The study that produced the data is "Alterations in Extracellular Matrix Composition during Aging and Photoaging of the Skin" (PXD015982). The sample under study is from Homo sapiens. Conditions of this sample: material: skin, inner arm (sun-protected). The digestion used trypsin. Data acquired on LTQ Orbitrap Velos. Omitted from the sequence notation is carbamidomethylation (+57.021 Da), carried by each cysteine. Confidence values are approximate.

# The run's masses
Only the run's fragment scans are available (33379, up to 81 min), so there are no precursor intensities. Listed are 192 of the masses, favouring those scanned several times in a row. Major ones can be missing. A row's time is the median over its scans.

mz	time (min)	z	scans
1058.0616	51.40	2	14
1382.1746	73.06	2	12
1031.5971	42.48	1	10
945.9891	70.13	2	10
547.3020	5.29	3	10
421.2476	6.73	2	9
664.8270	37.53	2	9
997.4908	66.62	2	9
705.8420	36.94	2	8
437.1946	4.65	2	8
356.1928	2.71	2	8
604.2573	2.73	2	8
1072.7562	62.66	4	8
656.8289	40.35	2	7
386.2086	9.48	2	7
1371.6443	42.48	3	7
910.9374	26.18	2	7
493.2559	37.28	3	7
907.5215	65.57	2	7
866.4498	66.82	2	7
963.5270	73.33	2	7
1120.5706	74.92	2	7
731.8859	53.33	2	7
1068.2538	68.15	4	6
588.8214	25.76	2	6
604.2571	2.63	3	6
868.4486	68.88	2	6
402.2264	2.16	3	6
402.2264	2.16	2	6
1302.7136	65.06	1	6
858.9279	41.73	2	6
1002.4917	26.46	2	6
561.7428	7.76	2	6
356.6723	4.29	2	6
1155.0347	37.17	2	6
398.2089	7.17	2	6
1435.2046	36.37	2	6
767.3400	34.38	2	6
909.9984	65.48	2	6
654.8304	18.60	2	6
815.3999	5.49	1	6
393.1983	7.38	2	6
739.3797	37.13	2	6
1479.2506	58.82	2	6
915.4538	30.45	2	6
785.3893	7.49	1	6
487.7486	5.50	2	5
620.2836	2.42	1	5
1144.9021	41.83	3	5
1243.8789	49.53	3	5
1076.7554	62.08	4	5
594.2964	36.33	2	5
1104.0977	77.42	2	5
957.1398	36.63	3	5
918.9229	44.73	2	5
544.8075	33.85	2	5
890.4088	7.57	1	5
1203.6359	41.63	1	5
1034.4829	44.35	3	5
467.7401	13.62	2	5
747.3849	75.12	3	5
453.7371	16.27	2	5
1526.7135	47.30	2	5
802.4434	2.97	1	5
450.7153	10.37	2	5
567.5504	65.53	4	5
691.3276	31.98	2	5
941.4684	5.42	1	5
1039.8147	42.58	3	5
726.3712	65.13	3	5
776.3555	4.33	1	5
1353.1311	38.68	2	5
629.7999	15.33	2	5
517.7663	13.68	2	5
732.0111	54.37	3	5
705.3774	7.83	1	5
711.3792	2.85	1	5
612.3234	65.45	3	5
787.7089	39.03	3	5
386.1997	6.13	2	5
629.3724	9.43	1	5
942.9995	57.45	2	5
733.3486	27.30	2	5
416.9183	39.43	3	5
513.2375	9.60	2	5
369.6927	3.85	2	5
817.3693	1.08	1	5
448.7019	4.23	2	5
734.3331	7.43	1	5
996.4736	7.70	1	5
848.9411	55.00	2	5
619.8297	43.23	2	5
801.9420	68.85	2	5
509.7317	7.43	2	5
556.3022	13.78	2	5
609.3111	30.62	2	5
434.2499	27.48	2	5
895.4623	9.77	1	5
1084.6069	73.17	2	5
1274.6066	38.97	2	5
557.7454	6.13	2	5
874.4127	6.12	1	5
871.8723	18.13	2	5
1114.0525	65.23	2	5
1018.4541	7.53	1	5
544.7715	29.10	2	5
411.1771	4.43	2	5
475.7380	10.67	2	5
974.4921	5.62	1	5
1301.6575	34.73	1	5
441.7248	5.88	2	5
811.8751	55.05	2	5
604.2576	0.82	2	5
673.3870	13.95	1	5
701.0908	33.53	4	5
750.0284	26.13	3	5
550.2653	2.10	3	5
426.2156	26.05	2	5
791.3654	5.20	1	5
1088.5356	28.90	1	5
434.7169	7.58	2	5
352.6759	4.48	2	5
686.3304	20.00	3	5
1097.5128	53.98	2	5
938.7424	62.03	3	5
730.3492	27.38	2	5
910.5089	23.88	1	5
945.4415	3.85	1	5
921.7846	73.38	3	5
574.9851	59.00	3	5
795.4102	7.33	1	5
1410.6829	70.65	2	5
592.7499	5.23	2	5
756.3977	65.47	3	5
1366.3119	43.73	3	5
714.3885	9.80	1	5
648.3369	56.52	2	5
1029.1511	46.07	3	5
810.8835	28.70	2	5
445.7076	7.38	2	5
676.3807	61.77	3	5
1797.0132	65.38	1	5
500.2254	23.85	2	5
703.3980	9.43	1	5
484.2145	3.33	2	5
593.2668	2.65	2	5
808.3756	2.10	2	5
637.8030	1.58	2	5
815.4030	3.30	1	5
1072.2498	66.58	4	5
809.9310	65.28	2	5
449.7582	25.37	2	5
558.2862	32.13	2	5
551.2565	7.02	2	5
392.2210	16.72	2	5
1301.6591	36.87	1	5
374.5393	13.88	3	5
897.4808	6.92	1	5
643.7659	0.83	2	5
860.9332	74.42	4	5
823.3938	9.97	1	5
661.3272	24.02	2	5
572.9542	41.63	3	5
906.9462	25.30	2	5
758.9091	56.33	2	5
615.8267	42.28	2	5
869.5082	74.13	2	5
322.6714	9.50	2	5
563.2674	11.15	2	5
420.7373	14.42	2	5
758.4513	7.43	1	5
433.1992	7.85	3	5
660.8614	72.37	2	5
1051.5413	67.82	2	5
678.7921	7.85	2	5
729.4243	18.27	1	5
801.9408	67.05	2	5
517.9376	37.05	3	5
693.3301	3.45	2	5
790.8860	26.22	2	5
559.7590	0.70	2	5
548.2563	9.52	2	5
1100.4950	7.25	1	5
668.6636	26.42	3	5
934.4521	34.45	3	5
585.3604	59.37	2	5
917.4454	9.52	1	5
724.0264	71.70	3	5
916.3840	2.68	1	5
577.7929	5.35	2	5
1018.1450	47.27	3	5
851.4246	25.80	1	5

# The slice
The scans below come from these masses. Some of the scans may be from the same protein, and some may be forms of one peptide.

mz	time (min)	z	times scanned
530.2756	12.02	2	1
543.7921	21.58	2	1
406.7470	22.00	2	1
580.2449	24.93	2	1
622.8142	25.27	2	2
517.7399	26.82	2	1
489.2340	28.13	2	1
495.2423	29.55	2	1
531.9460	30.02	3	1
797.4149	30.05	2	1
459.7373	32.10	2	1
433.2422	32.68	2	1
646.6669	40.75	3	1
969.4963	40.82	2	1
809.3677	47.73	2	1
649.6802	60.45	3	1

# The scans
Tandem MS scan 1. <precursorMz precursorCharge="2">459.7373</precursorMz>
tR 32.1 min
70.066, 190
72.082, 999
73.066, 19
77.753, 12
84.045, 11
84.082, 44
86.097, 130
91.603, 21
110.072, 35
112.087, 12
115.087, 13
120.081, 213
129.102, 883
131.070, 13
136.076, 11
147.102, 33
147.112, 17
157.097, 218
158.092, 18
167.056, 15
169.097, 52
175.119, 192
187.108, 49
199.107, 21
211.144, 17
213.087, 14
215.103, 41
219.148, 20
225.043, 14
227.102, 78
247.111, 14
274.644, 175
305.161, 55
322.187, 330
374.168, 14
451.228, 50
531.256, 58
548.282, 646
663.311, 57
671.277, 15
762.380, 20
Match: GVVDPEFR - high
Protein: Isoform 3 of Dystonin (DST, Q03001-3)
Fragment ions: 70.07 -> immonium P | 72.08 -> immonium V | 84.05 -> immonium E-H2O | 112.09 -> immonium R-NH3 | 120.08 -> immonium F | 129.10 -> a2 | 157.10 -> b2 | 158.09 -> y1-NH3 | 175.12 -> y1 | 187.11 -> internal-VD-CO | 199.11 -> internal-PE-CO | 213.09 -> internal-DP | 215.10 -> internal-VD | 227.10 -> internal-PE | 274.64 -> y4 2+ | 305.16 -> y2-NH3 | 322.19 -> y2 | 374.17 -> internal-PEF | 451.23 -> y3 | 531.26 -> y4-NH3 | 548.28 -> y4 | 663.31 -> y5 | 762.38 -> y6

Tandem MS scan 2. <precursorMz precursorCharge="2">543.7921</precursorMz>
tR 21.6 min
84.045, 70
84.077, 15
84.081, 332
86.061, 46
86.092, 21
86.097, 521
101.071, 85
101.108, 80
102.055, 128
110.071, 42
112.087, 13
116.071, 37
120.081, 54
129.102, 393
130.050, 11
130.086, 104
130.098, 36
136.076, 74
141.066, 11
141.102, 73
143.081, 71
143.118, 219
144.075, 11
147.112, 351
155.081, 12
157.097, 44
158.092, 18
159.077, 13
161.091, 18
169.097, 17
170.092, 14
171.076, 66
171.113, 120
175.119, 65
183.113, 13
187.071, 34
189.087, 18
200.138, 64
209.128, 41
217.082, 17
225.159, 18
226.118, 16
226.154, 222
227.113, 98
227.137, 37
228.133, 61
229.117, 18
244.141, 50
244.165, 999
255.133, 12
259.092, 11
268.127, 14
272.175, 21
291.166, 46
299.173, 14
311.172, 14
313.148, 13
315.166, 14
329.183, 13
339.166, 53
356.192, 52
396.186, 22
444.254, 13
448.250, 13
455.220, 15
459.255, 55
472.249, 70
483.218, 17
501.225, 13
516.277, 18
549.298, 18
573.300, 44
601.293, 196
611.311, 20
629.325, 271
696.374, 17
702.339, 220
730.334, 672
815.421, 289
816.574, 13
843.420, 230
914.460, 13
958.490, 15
Match: SRVEEELPK - high
Protein: Isoform 3 of Dystonin (DST, Q03001-3)
Fragment ions: 84.05 -> immonium E-H2O | 84.08 -> immonium K-NH3 | 86.10 -> immonium L/I | 101.11 -> immonium K | 102.06 -> immonium E | 112.09 -> immonium R-NH3 | 129.10 -> y1-H2O | 130.09 -> y1-NH3 | 147.11 -> y1 | 226.15 -> y2-H2O | 227.11 -> b2-NH3 | 227.14 -> y2-NH3 | 229.12 -> internal-VE | 244.14 -> b2 | 244.17 -> y2 | 259.09 -> internal-EE | 444.25 -> a4 | 455.22 -> b4-NH3 | 472.25 -> b4 | 573.30 -> a5 | 601.29 -> b5 | 702.34 -> a6 | 730.33 -> b6 | 815.42 -> a7 | 843.42 -> b7

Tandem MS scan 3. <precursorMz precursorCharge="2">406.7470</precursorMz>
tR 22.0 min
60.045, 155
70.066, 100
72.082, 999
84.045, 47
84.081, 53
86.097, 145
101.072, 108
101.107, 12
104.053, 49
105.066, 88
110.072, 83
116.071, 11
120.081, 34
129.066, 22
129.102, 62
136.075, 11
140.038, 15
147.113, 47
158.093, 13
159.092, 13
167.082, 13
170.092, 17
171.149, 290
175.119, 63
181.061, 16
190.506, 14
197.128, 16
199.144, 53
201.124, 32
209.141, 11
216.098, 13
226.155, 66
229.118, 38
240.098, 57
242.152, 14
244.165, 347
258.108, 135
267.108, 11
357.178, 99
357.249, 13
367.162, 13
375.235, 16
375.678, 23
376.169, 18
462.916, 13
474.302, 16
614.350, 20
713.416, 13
Match: VVEQIPK - fairly high
Protein: Isoform 3 of Dystonin (DST, Q03001-3)
Fragment ions: 70.07 -> immonium P | 72.08 -> immonium V | 84.05 -> immonium E-H2O | 84.08 -> immonium K-NH3 | 86.10 -> immonium L/I | 101.07 -> immonium Q | 101.11 -> immonium K | 129.10 -> y1-H2O | 147.11 -> y1 | 171.15 -> a2 | 199.14 -> b2 | 201.12 -> internal-VE-CO | 226.16 -> y2-H2O | 229.12 -> internal-VE | 240.10 -> internal-EQ-H2O | 242.15 -> internal-QI | 244.17 -> y2 | 258.11 -> internal-EQ | 357.18 -> internal-VEQ | 357.25 -> y3 | 614.35 -> y5 | 713.42 -> y6

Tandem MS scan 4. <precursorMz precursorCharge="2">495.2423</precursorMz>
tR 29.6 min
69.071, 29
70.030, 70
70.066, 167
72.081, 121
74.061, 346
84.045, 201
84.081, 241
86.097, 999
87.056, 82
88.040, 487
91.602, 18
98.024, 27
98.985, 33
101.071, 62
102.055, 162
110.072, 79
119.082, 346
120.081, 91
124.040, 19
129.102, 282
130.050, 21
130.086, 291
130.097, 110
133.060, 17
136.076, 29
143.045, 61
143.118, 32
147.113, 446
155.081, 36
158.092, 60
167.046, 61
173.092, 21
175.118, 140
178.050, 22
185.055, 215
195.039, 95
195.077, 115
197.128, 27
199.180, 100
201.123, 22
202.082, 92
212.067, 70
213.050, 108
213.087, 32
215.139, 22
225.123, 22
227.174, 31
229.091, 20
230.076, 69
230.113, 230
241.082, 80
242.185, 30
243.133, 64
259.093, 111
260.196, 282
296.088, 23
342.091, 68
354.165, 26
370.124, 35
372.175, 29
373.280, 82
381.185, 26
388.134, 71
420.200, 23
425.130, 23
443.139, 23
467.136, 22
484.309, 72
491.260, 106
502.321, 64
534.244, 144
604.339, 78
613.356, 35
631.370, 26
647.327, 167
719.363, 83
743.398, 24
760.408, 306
Match: DNEEELLK - high
Protein: Isoform 3 of Dystonin (DST, Q03001-3)
Fragment ions: 84.05 -> immonium E-H2O | 84.08 -> immonium K-NH3 | 86.10 -> immonium L/I | 87.06 -> immonium N | 88.04 -> a1 | 102.06 -> immonium E | 129.10 -> y1-H2O | 130.09 -> y1-NH3 | 147.11 -> y1 | 199.18 -> internal-LL-CO | 202.08 -> a2 | 212.07 -> b2-H2O | 213.05 -> b2-NH3 | 215.14 -> internal-EL-CO | 225.12 -> internal-EL-H2O | 227.17 -> internal-LL | 230.08 -> b2 | 241.08 -> internal-EE-H2O | 242.19 -> y2-H2O | 243.13 -> internal-EL | 259.09 -> internal-EE | 260.20 -> y2 | 342.09 -> b3-NH3 | 354.17 -> internal-EEL-H2O | 370.12 -> internal-EEE-H2O | 372.18 -> internal-EEL | 373.28 -> y3 | 388.13 -> internal-EEE | 484.31 -> y4-H2O | 502.32 -> y4 | 613.36 -> y5-H2O | 631.37 -> y5 | 760.41 -> y6

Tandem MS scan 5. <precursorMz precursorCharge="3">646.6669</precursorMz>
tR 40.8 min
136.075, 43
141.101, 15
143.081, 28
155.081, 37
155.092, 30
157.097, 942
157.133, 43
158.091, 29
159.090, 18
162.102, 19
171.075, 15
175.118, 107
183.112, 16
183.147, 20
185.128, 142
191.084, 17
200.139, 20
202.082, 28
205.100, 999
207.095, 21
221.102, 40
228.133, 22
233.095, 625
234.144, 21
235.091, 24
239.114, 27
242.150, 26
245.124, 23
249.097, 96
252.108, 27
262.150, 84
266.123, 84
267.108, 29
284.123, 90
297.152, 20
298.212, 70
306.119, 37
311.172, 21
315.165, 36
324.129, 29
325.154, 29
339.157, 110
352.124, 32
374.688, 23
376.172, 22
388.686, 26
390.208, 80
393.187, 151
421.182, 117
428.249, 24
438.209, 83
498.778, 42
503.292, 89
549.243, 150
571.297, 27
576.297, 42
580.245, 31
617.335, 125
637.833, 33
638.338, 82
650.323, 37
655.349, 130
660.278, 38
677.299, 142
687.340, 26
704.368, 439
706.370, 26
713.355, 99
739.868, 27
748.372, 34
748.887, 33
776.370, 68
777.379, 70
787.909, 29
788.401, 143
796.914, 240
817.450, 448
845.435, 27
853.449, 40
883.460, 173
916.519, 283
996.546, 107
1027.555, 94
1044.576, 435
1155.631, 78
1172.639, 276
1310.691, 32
Match: TMLPGEHQQVLSNLQSR - high
Protein: Isoform 3 of Dystonin (DST, Q03001-3) (or a close relative)
Fragment ions: 155.08 -> internal-PG | 158.09 -> y1-NH3 | 175.12 -> y1 | 200.14 -> internal-QV-CO | 202.08 -> internal-SN | 205.10 -> a2 | 228.13 -> internal-QV | 233.10 -> b2 | 239.11 -> internal-EH-CO | 242.15 -> internal-LQ | 245.12 -> y2-NH3 | 249.10 -> internal-EH-H2O | 262.15 -> y2 | 266.12 -> internal-HQ | 267.11 -> internal-EH | 284.12 -> internal-PGE | 297.15 -> internal-LSN-H2O | 306.12 -> internal-GEH-H2O | 315.17 -> internal-LSN | 324.13 -> internal-GEH | 390.21 -> y3 | 421.18 -> internal-PGEH | 428.25 -> internal-QVLS | 503.29 -> y4 | 549.24 -> internal-PGEHQ | 617.34 -> y5 | 655.35 -> y11 2+ | 677.30 -> internal-PGEHQQ | 687.34 -> y6-NH3 | 704.37 -> y6 | 739.87 -> y13-NH3 2+ | 787.91 -> y14-H2O 2+ | 788.40 -> y14-NH3 2+ | 796.91 -> y14 2+ | 817.45 -> y7 | 853.45 -> y15 2+ | 916.52 -> y8 | 1027.56 -> y9-NH3 | 1044.58 -> y9 | 1172.64 -> y10
Likely interfering peptide: LAILGIHNEVSK (2+, m/z 647.38): 185.13 -> b2 | 234.14 -> y2 | 298.21 -> b3 | 576.30 -> y5 | 713.36 -> y6 | 883.46 -> y8 | 996.55 -> y9

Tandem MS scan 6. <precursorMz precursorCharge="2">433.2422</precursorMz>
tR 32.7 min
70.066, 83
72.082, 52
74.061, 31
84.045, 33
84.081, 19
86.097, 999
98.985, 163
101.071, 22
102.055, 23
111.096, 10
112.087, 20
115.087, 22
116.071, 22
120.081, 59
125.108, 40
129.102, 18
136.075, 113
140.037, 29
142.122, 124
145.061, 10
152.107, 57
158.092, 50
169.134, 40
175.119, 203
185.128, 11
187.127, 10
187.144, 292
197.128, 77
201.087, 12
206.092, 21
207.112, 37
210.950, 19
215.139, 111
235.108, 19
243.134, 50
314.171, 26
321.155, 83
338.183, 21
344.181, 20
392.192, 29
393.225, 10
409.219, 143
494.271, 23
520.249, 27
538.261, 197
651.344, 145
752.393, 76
Match: LTIEAYR - high
Protein: Isoform 3 of Dystonin (DST, Q03001-3) (or a close relative)
Fragment ions: 74.06 -> immonium T | 84.05 -> immonium E-H2O | 86.10 -> immonium L/I | 102.06 -> immonium E | 112.09 -> immonium R-NH3 | 136.08 -> immonium Y | 158.09 -> y1-NH3 | 175.12 -> y1 | 187.14 -> a2 | 197.13 -> b2-H2O | 201.09 -> internal-EA | 207.11 -> internal-AY-CO | 215.14 -> b2 | 235.11 -> internal-AY | 243.13 -> internal-IE | 314.17 -> internal-IEA | 321.16 -> y2-NH3 | 338.18 -> y2 | 344.18 -> internal-TIE | 392.19 -> y3-NH3 | 409.22 -> y3 | 520.25 -> y4-H2O | 538.26 -> y4 | 651.34 -> y5 | 752.39 -> y6

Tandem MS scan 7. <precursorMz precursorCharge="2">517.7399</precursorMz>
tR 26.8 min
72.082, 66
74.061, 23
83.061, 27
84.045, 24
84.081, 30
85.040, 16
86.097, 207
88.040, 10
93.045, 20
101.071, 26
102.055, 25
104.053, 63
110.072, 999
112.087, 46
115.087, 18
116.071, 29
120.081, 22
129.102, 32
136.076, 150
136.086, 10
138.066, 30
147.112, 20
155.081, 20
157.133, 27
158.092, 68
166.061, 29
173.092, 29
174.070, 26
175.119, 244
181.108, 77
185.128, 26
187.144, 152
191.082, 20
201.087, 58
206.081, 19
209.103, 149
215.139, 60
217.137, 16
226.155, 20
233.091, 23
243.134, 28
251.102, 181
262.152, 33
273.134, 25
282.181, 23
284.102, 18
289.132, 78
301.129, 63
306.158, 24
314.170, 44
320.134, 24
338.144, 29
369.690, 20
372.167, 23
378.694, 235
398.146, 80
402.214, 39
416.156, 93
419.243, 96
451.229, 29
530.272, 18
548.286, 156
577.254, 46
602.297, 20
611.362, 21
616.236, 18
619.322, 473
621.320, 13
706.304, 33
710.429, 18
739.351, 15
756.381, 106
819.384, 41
Match: DYHAELMR - high
Protein: Isoform 3 of Dystonin (DST, Q03001-3) (or a close relative)
Fragment ions: 84.05 -> immonium E-H2O | 86.10 -> immonium L/I | 88.04 -> a1 | 102.06 -> immonium E | 104.05 -> immonium M | 110.07 -> immonium H | 112.09 -> immonium R-NH3 | 136.08 -> immonium Y | 158.09 -> y1-NH3 | 173.09 -> internal-AE-CO | 175.12 -> y1 | 181.11 -> internal-HA-CO | 201.09 -> internal-AE | 209.10 -> internal-HA | 215.14 -> internal-EL-CO | 243.13 -> internal-EL | 251.10 -> a2 | 273.13 -> internal-YH-CO | 289.13 -> y2-NH3 | 301.13 -> internal-YH | 306.16 -> y2 | 314.17 -> internal-AEL | 320.13 -> internal-HAE-H2O | 338.14 -> internal-HAE | 369.69 -> y6-H2O 2+ | 372.17 -> internal-YHA | 378.69 -> y6 2+ | 398.15 -> b3-H2O | 402.21 -> y3-NH3 | 416.16 -> b3 | 419.24 -> y3 | 451.23 -> internal-HAEL | 530.27 -> y4-H2O | 548.29 -> y4 | 602.30 -> y5-NH3 | 616.24 -> b5 | 619.32 -> y5 | 739.35 -> y6-NH3 | 756.38 -> y6

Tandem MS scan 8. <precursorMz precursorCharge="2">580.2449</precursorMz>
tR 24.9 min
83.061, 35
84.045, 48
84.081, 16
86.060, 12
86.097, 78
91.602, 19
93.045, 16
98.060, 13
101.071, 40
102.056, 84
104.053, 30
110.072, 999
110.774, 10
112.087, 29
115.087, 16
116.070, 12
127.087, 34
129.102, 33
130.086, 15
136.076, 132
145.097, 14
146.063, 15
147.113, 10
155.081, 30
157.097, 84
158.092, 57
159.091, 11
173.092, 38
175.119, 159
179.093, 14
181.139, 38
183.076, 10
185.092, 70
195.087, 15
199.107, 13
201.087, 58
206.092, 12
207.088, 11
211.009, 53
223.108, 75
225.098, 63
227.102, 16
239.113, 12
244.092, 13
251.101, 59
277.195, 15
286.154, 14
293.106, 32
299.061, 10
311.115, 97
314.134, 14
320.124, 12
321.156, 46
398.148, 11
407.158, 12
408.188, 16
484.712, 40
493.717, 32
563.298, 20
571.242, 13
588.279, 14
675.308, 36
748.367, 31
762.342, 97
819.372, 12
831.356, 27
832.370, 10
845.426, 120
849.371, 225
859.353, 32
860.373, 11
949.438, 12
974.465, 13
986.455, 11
Match: [Acetyl]-MHSSSYSYR - high
Protein: Isoform 3 of Dystonin (DST, Q03001-3) (or a close relative)
Fragment ions: 104.05 -> immonium M | 110.07 -> immonium H | 112.09 -> immonium R-NH3 | 136.08 -> immonium Y | 146.06 -> a1 | 158.09 -> y1-NH3 | 175.12 -> y1 | 207.09 -> internal-HS-H2O | 223.11 -> internal-SY-CO | 225.10 -> internal-HS | 251.10 -> internal-SY | 293.11 -> b2-H2O | 311.12 -> b2 | 321.16 -> y2-NH3 | 398.15 -> b3 | 408.19 -> y3-NH3 | 484.71 -> y8-H2O 2+ | 493.72 -> y8 2+ | 571.24 -> precursor-H2O 2+ | 588.28 -> y4 | 675.31 -> y5 | 762.34 -> y6 | 831.36 -> y7-H2O | 849.37 -> y7
Likely interfering peptide: SPEPGQTWTR (2+, m/z 579.78): 185.09 -> b2 | 314.13 -> b3 | 748.37 -> y6 | 845.43 -> y7 | 974.47 -> y8

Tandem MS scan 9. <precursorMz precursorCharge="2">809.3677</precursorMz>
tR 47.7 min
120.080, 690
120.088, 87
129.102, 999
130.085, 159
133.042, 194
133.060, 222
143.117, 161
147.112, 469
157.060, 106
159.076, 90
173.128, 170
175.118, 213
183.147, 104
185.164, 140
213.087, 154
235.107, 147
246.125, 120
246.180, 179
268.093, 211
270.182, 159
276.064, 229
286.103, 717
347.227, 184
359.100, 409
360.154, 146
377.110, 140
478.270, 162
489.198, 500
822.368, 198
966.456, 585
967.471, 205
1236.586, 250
Match: DCTFKPDFEMTVK - high
Protein: Isoform 3 of Dystonin (DST, Q03001-3)
Fragment ions: 120.08 -> immonium F | 129.10 -> y1-H2O | 130.09 -> y1-NH3 | 133.04 -> immonium C(cam) | 147.11 -> y1 | 246.18 -> y2 | 276.06 -> b2 | 347.23 -> y3 | 359.10 -> b3-H2O | 360.15 -> internal-PDF | 377.11 -> b3 | 478.27 -> y4 | 489.20 -> internal-PDFE | 966.46 -> y8

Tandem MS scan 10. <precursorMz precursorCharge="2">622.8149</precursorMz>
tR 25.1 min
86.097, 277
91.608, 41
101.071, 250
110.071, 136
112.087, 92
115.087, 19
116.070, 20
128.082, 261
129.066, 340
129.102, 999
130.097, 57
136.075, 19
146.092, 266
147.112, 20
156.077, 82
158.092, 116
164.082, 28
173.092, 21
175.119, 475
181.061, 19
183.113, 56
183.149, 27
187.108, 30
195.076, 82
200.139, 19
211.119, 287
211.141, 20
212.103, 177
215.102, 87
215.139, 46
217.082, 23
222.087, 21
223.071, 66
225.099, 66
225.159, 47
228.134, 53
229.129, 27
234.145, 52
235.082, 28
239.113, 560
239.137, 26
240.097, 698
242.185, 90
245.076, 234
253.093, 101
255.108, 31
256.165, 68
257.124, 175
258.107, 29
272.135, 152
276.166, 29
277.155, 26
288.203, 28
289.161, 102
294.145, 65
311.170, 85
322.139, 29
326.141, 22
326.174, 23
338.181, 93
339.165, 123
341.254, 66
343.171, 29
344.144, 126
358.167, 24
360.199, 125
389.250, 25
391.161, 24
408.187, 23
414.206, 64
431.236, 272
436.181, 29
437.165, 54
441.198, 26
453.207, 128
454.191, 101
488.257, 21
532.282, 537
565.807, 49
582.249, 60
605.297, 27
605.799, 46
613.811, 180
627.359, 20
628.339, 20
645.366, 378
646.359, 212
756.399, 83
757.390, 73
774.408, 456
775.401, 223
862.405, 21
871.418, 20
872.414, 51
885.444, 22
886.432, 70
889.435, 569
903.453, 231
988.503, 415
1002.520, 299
Match: QQVDELTAANR - high
Protein: Isoform 3 of Dystonin (DST, Q03001-3)
Fragment ions: 86.10 -> immonium L/I | 101.07 -> a1 | 112.09 -> immonium R-NH3 | 158.09 -> y1-NH3 | 173.09 -> internal-TA | 175.12 -> y1 | 187.11 -> internal-VD-CO | 200.14 -> internal-QV-CO | 215.10 -> internal-VD | 215.14 -> internal-LT | 217.08 -> internal-DE-CO | 228.13 -> internal-QV | 229.13 -> a2 | 239.11 -> b2-H2O | 240.10 -> b2-NH3 | 245.08 -> internal-DE | 257.12 -> b2 | 272.14 -> y2-NH3 | 289.16 -> y2 | 338.18 -> b3-H2O | 339.17 -> b3-NH3 | 343.17 -> y3-NH3 | 344.14 -> internal-VDE | 360.20 -> y3 | 414.21 -> y4-NH3 | 431.24 -> y4 | 453.21 -> b4-H2O | 454.19 -> b4-NH3 | 532.28 -> y5 | 582.25 -> b5-H2O | 613.81 -> precursor-H2O 2+ | 627.36 -> y6-H2O | 628.34 -> y6-NH3 | 645.37 -> y6 | 756.40 -> y7-H2O | 757.39 -> y7-NH3 | 774.41 -> y7 | 871.42 -> y8-H2O | 872.41 -> y8-NH3 | 889.44 -> y8 | 988.50 -> y9

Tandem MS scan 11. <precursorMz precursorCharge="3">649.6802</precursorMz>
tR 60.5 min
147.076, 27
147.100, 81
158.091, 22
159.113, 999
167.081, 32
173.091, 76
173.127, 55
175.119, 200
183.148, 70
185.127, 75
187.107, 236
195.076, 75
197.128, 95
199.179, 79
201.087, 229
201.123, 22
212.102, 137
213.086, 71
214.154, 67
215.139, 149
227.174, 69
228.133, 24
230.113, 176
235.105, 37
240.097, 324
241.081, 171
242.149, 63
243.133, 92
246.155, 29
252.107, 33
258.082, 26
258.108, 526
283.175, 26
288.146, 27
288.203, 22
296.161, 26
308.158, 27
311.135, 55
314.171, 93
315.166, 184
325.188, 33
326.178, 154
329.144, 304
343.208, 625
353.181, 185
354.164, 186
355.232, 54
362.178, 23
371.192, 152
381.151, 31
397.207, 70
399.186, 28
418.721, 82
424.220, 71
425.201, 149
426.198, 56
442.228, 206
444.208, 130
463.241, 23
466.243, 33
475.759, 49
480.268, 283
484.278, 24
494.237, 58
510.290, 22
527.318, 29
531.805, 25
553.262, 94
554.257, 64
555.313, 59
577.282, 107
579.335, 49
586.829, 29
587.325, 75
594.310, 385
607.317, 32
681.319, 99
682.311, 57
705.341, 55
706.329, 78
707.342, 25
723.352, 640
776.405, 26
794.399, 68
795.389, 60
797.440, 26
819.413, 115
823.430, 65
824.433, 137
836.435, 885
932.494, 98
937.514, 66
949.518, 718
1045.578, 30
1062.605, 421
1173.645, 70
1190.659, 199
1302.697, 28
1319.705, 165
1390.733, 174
Match: SVQEIAEQLLLENHPAR - high
Protein: Isoform 3 of Dystonin (DST, Q03001-3) (or a close relative)
Fragment ions: 158.09 -> y1-NH3 | 159.11 -> a2 | 173.09 -> internal-AE-CO | 175.12 -> y1 | 185.13 -> internal-IA | 187.11 -> b2 | 199.18 -> internal-LL-CO | 201.09 -> internal-AE | 214.15 -> internal-QL-CO | 215.14 -> internal-EI-CO | 227.17 -> internal-LL | 228.13 -> internal-VQ | 230.11 -> internal-QE-CO | 240.10 -> internal-QE-H2O | 242.15 -> internal-QL | 243.13 -> internal-EI | 246.16 -> y2 | 252.11 -> internal-NH | 258.11 -> internal-QE | 296.16 -> internal-EIA-H2O | 311.14 -> internal-AEQ-H2O | 314.17 -> internal-EIA | 315.17 -> b3 | 326.18 -> y3-NH3 | 329.14 -> internal-AEQ | 343.21 -> y3 | 353.18 -> internal-QEI-H2O | 355.23 -> internal-QLL | 362.18 -> y6 2+ | 371.19 -> internal-QEI | 381.15 -> internal-ENH | 418.72 -> y7 2+ | 426.20 -> b4-H2O | 442.23 -> internal-QEIA | 444.21 -> b4 | 463.24 -> y4-NH3 | 480.27 -> y4 | 484.28 -> internal-EQLL | 494.24 -> internal-LENH | 531.81 -> y9 2+ | 577.28 -> y5-NH3 | 586.83 -> y10-H2O 2+ | 587.33 -> y10-NH3 2+ | 594.31 -> y5 | 705.34 -> y6-H2O | 706.33 -> y6-NH3 | 723.35 -> y6 | 794.40 -> b14-NH3 2+ | 819.41 -> y7-NH3 | 836.44 -> y7 | 932.49 -> y8-NH3 | 949.52 -> y8 | 1045.58 -> y9-NH3 | 1062.61 -> y9 | 1173.65 -> y10-NH3 | 1190.66 -> y10 | 1319.71 -> y11 | 1390.73 -> y12

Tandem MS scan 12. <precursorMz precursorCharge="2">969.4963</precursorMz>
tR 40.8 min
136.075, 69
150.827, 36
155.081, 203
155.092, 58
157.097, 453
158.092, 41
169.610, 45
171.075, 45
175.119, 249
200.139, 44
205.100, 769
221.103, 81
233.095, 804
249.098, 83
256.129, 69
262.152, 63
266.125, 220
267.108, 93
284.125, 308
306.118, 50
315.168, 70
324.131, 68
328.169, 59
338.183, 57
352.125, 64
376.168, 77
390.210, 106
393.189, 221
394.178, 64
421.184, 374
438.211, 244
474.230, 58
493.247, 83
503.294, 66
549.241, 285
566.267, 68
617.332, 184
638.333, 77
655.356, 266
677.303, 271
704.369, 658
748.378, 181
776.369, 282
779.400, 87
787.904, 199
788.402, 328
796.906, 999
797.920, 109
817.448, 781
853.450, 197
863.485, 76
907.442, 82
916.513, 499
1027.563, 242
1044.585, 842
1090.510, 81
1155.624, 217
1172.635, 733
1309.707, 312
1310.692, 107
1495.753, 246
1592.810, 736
Same neutral mass as scan 5, in a different charge state and at about the same time. Recurring here: scan 5's y6, y7, y8, y9, y10, y11 2+, y14 2+ and y15 2+.
Match: TMLPGEHQQVLSNLQSR - high
Protein: Isoform 3 of Dystonin (DST, Q03001-3) (or a close relative)
Fragment ions: 155.08 -> internal-PG | 158.09 -> y1-NH3 | 175.12 -> y1 | 205.10 -> a2 | 233.10 -> b2 | 249.10 -> internal-EH-H2O | 262.15 -> y2 | 266.13 -> internal-HQ | 267.11 -> internal-EH | 284.13 -> internal-PGE | 306.12 -> internal-GEH-H2O | 315.17 -> internal-LSN | 324.13 -> internal-GEH | 328.17 -> b3-H2O | 390.21 -> y3 | 421.18 -> internal-PGEH | 493.25 -> internal-HQQV | 503.29 -> y4 | 549.24 -> internal-PGEHQ | 617.33 -> y5 | 655.36 -> y11 2+ | 677.30 -> internal-PGEHQQ | 704.37 -> y6 | 748.38 -> y13 2+ | 787.90 -> y14-H2O 2+ | 788.40 -> y14-NH3 2+ | 796.91 -> y14 2+ | 817.45 -> y7 | 853.45 -> y15 2+ | 916.51 -> y8 | 1027.56 -> y9-NH3 | 1044.59 -> y9 | 1155.62 -> y10-NH3 | 1172.64 -> y10 | 1309.71 -> y11 | 1495.75 -> y13 | 1592.81 -> y14

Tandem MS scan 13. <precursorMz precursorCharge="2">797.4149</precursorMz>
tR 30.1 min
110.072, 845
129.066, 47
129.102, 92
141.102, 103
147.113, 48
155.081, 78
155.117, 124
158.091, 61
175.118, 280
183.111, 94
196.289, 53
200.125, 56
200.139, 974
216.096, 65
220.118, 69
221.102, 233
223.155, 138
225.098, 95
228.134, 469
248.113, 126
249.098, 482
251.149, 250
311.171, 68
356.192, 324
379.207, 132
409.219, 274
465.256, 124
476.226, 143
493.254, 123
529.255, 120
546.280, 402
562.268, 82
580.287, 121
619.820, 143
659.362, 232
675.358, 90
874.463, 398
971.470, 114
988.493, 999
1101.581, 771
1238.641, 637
Match: NIQHLNSQIHSFR - high
Protein: Isoform 3 of Dystonin (DST, Q03001-3)
Fragment ions: 110.07 -> immonium H | 158.09 -> y1-NH3 | 175.12 -> y1 | 200.14 -> a2 | 216.10 -> internal-SQ | 223.16 -> internal-HL-CO | 225.10 -> internal-HS | 228.13 -> b2 | 251.15 -> internal-HL | 356.19 -> b3 | 379.21 -> internal-IQH | 409.22 -> y3 | 465.26 -> a4 | 476.23 -> b4-NH3 | 493.25 -> b4 | 529.26 -> y4-NH3 | 546.28 -> y4 | 619.82 -> y10 2+ | 659.36 -> y5 | 874.46 -> y7 | 971.47 -> y8-NH3 | 988.49 -> y8 | 1101.58 -> y9 | 1238.64 -> y10

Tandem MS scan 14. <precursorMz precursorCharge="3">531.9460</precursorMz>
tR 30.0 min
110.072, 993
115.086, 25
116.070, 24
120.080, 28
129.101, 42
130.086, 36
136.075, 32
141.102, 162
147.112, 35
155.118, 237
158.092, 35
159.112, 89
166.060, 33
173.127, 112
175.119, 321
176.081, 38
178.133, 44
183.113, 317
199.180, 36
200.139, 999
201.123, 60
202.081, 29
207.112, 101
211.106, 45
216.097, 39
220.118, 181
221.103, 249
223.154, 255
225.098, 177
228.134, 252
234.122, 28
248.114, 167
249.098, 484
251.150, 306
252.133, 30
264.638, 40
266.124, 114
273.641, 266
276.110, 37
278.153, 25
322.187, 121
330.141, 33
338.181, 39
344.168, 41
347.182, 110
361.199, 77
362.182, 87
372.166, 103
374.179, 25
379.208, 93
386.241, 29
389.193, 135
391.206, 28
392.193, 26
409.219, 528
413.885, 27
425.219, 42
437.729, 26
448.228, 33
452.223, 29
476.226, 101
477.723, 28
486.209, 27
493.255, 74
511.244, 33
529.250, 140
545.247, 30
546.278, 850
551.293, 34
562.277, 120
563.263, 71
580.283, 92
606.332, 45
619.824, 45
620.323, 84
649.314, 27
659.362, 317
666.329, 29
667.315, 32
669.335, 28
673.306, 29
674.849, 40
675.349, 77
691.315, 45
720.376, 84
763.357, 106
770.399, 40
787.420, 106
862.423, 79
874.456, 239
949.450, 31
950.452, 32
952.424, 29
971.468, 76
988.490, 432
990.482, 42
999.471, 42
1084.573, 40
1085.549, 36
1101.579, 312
The same neutral mass as scan 13, at another charge and at about the same time. The peaks in common include scan 13's y1, y3, y4, y5, y7, y8, y9 and y10 2+.
Match: NIQHLNSQIHSFR - high
Protein: Isoform 3 of Dystonin (DST, Q03001-3)
Fragment ions: 110.07 -> immonium H | 120.08 -> immonium F | 158.09 -> y1-NH3 | 175.12 -> y1 | 200.14 -> a2 | 202.08 -> internal-NS | 211.11 -> b2-NH3 | 216.10 -> internal-SQ | 223.15 -> internal-HL-CO | 225.10 -> internal-HS | 228.13 -> b2 | 251.15 -> internal-HL | 264.64 -> y4-H2O 2+ | 266.12 -> internal-QH | 273.64 -> y4 2+ | 322.19 -> y2 | 330.14 -> internal-NSQ | 338.18 -> b3-H2O | 372.17 -> internal-HSF | 379.21 -> internal-IQH | 391.21 -> y3-H2O | 392.19 -> y3-NH3 | 409.22 -> y3 | 437.73 -> y7 2+ | 452.22 -> internal-HLNS | 476.23 -> b4-NH3 | 493.26 -> b4 | 529.25 -> y4-NH3 | 546.28 -> y4 | 551.29 -> y9 2+ | 606.33 -> b5 | 619.82 -> y10 2+ | 659.36 -> y5 | 674.85 -> y11-H2O 2+ | 720.38 -> b6 | 770.40 -> y6-NH3 | 787.42 -> y6 | 874.46 -> y7 | 971.47 -> y8-NH3 | 988.49 -> y8 | 1101.58 -> y9

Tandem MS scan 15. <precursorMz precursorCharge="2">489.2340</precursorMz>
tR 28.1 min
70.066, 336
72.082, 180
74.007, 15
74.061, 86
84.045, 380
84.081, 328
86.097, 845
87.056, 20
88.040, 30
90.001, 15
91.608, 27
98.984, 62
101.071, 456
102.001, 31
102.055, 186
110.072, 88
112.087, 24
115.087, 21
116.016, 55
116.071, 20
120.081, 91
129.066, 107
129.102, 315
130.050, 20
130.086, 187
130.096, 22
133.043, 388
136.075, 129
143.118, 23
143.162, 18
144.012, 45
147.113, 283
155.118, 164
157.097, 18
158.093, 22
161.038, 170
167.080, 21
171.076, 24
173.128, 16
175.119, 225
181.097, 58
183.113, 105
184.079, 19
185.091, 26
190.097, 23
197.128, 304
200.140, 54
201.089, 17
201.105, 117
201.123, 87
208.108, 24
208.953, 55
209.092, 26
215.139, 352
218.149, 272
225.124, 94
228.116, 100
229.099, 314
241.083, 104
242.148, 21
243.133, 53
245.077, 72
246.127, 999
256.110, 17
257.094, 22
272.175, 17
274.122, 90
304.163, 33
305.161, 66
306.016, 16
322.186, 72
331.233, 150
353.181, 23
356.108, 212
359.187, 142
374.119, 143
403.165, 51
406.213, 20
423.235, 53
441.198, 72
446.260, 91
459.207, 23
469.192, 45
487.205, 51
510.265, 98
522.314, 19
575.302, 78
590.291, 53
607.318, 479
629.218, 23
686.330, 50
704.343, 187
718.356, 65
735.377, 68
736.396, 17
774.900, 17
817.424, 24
Match: CLEEDLAK - high
Protein: Isoform 3 of Dystonin (DST, Q03001-3)
Fragment ions: 84.05 -> immonium E-H2O | 84.08 -> immonium K-NH3 | 86.10 -> immonium L/I | 88.04 -> immonium D | 102.06 -> immonium E | 129.10 -> y1-H2O | 130.09 -> y1-NH3 | 133.04 -> a1 | 147.11 -> y1 | 200.14 -> y2-H2O | 201.12 -> y2-NH3 | 218.15 -> y2 | 246.13 -> a2 | 256.11 -> b2-H2O | 274.12 -> b2 | 331.23 -> y3 | 356.11 -> internal-EED-H2O | 374.12 -> internal-EED | 403.17 -> b3 | 446.26 -> y4 | 487.21 -> internal-LEED | 575.30 -> y5 | 629.22 -> b5-H2O | 686.33 -> y6-H2O | 704.34 -> y6 | 817.42 -> y7

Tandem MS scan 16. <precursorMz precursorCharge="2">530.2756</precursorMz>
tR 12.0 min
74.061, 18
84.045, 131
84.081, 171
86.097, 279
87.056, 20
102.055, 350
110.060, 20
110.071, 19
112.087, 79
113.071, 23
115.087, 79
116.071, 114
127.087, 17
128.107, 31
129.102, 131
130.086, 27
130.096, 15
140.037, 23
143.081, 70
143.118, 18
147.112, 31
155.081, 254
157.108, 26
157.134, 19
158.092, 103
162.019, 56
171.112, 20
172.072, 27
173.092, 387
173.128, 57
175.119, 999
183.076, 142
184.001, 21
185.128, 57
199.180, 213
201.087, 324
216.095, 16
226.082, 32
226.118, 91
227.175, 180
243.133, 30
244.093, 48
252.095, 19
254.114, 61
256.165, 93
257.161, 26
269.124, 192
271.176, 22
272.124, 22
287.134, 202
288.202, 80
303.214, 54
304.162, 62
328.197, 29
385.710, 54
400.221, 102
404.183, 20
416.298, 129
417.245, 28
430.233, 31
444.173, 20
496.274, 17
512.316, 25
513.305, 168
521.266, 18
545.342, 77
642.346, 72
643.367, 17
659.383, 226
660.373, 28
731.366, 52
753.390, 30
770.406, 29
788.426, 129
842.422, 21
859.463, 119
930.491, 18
Match: EAAENELRK - high
Protein: Isoform 3 of Dystonin (DST, Q03001-3)
Fragment ions: 84.05 -> immonium E-H2O | 84.08 -> immonium K-NH3 | 86.10 -> immonium L/I | 87.06 -> immonium N | 102.06 -> a1 | 112.09 -> immonium R-NH3 | 129.10 -> y1-H2O | 130.09 -> y1-NH3 | 147.11 -> y1 | 173.09 -> a2 | 183.08 -> b2-H2O | 201.09 -> b2 | 254.11 -> b3-H2O | 272.12 -> b3 | 303.21 -> y2 | 385.71 -> y6-H2O 2+ | 416.30 -> y3 | 430.23 -> y7 2+ | 444.17 -> internal-AENE | 521.27 -> precursor-H2O 2+ | 545.34 -> y4 | 659.38 -> y5 | 788.43 -> y6 | 859.46 -> y7 | 930.49 -> y8

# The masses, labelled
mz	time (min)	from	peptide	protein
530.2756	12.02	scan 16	EAAENELRK	DST
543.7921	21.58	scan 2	SRVEEELPK	DST
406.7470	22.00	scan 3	VVEQIPK	DST
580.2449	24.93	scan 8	[Acetyl]-MHSSSYSYR	DST (or a close relative)
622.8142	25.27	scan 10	QQVDELTAANR	DST
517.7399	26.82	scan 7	DYHAELMR	DST (or a close relative)
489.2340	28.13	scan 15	CLEEDLAK	DST
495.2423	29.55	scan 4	DNEEELLK	DST
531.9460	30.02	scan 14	NIQHLNSQIHSFR	DST
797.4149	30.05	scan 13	NIQHLNSQIHSFR	DST
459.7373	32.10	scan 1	GVVDPEFR	DST
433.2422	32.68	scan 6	LTIEAYR	DST (or a close relative)
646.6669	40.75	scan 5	TMLPGEHQQVLSNLQSR	DST (or a close relative)
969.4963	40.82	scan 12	TMLPGEHQQVLSNLQSR	DST (or a close relative)
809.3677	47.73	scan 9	DCTFKPDFEMTVK	DST
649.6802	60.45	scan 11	SVQEIAEQLLLENHPAR	DST (or a close relative)

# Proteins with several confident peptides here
- Scans 1, 2, 3, 4, 5, 6, 7, 8, 9, 10, 11, 12, 13, 14, 15 and 16: 14 peptides of Isoform 3 of Dystonin (DST, Q03001-3). These scans cover residues 1-9, 413-420, 431-454, 673-689, 1155-1163, 1166-1174, 1282-1289, 1366-1376, 1500-1512, 1648-1655, 1875-1887, 1929-1935 and 2198-2205 of its 2649 residues. 5 of the peptides could also come from a close relative.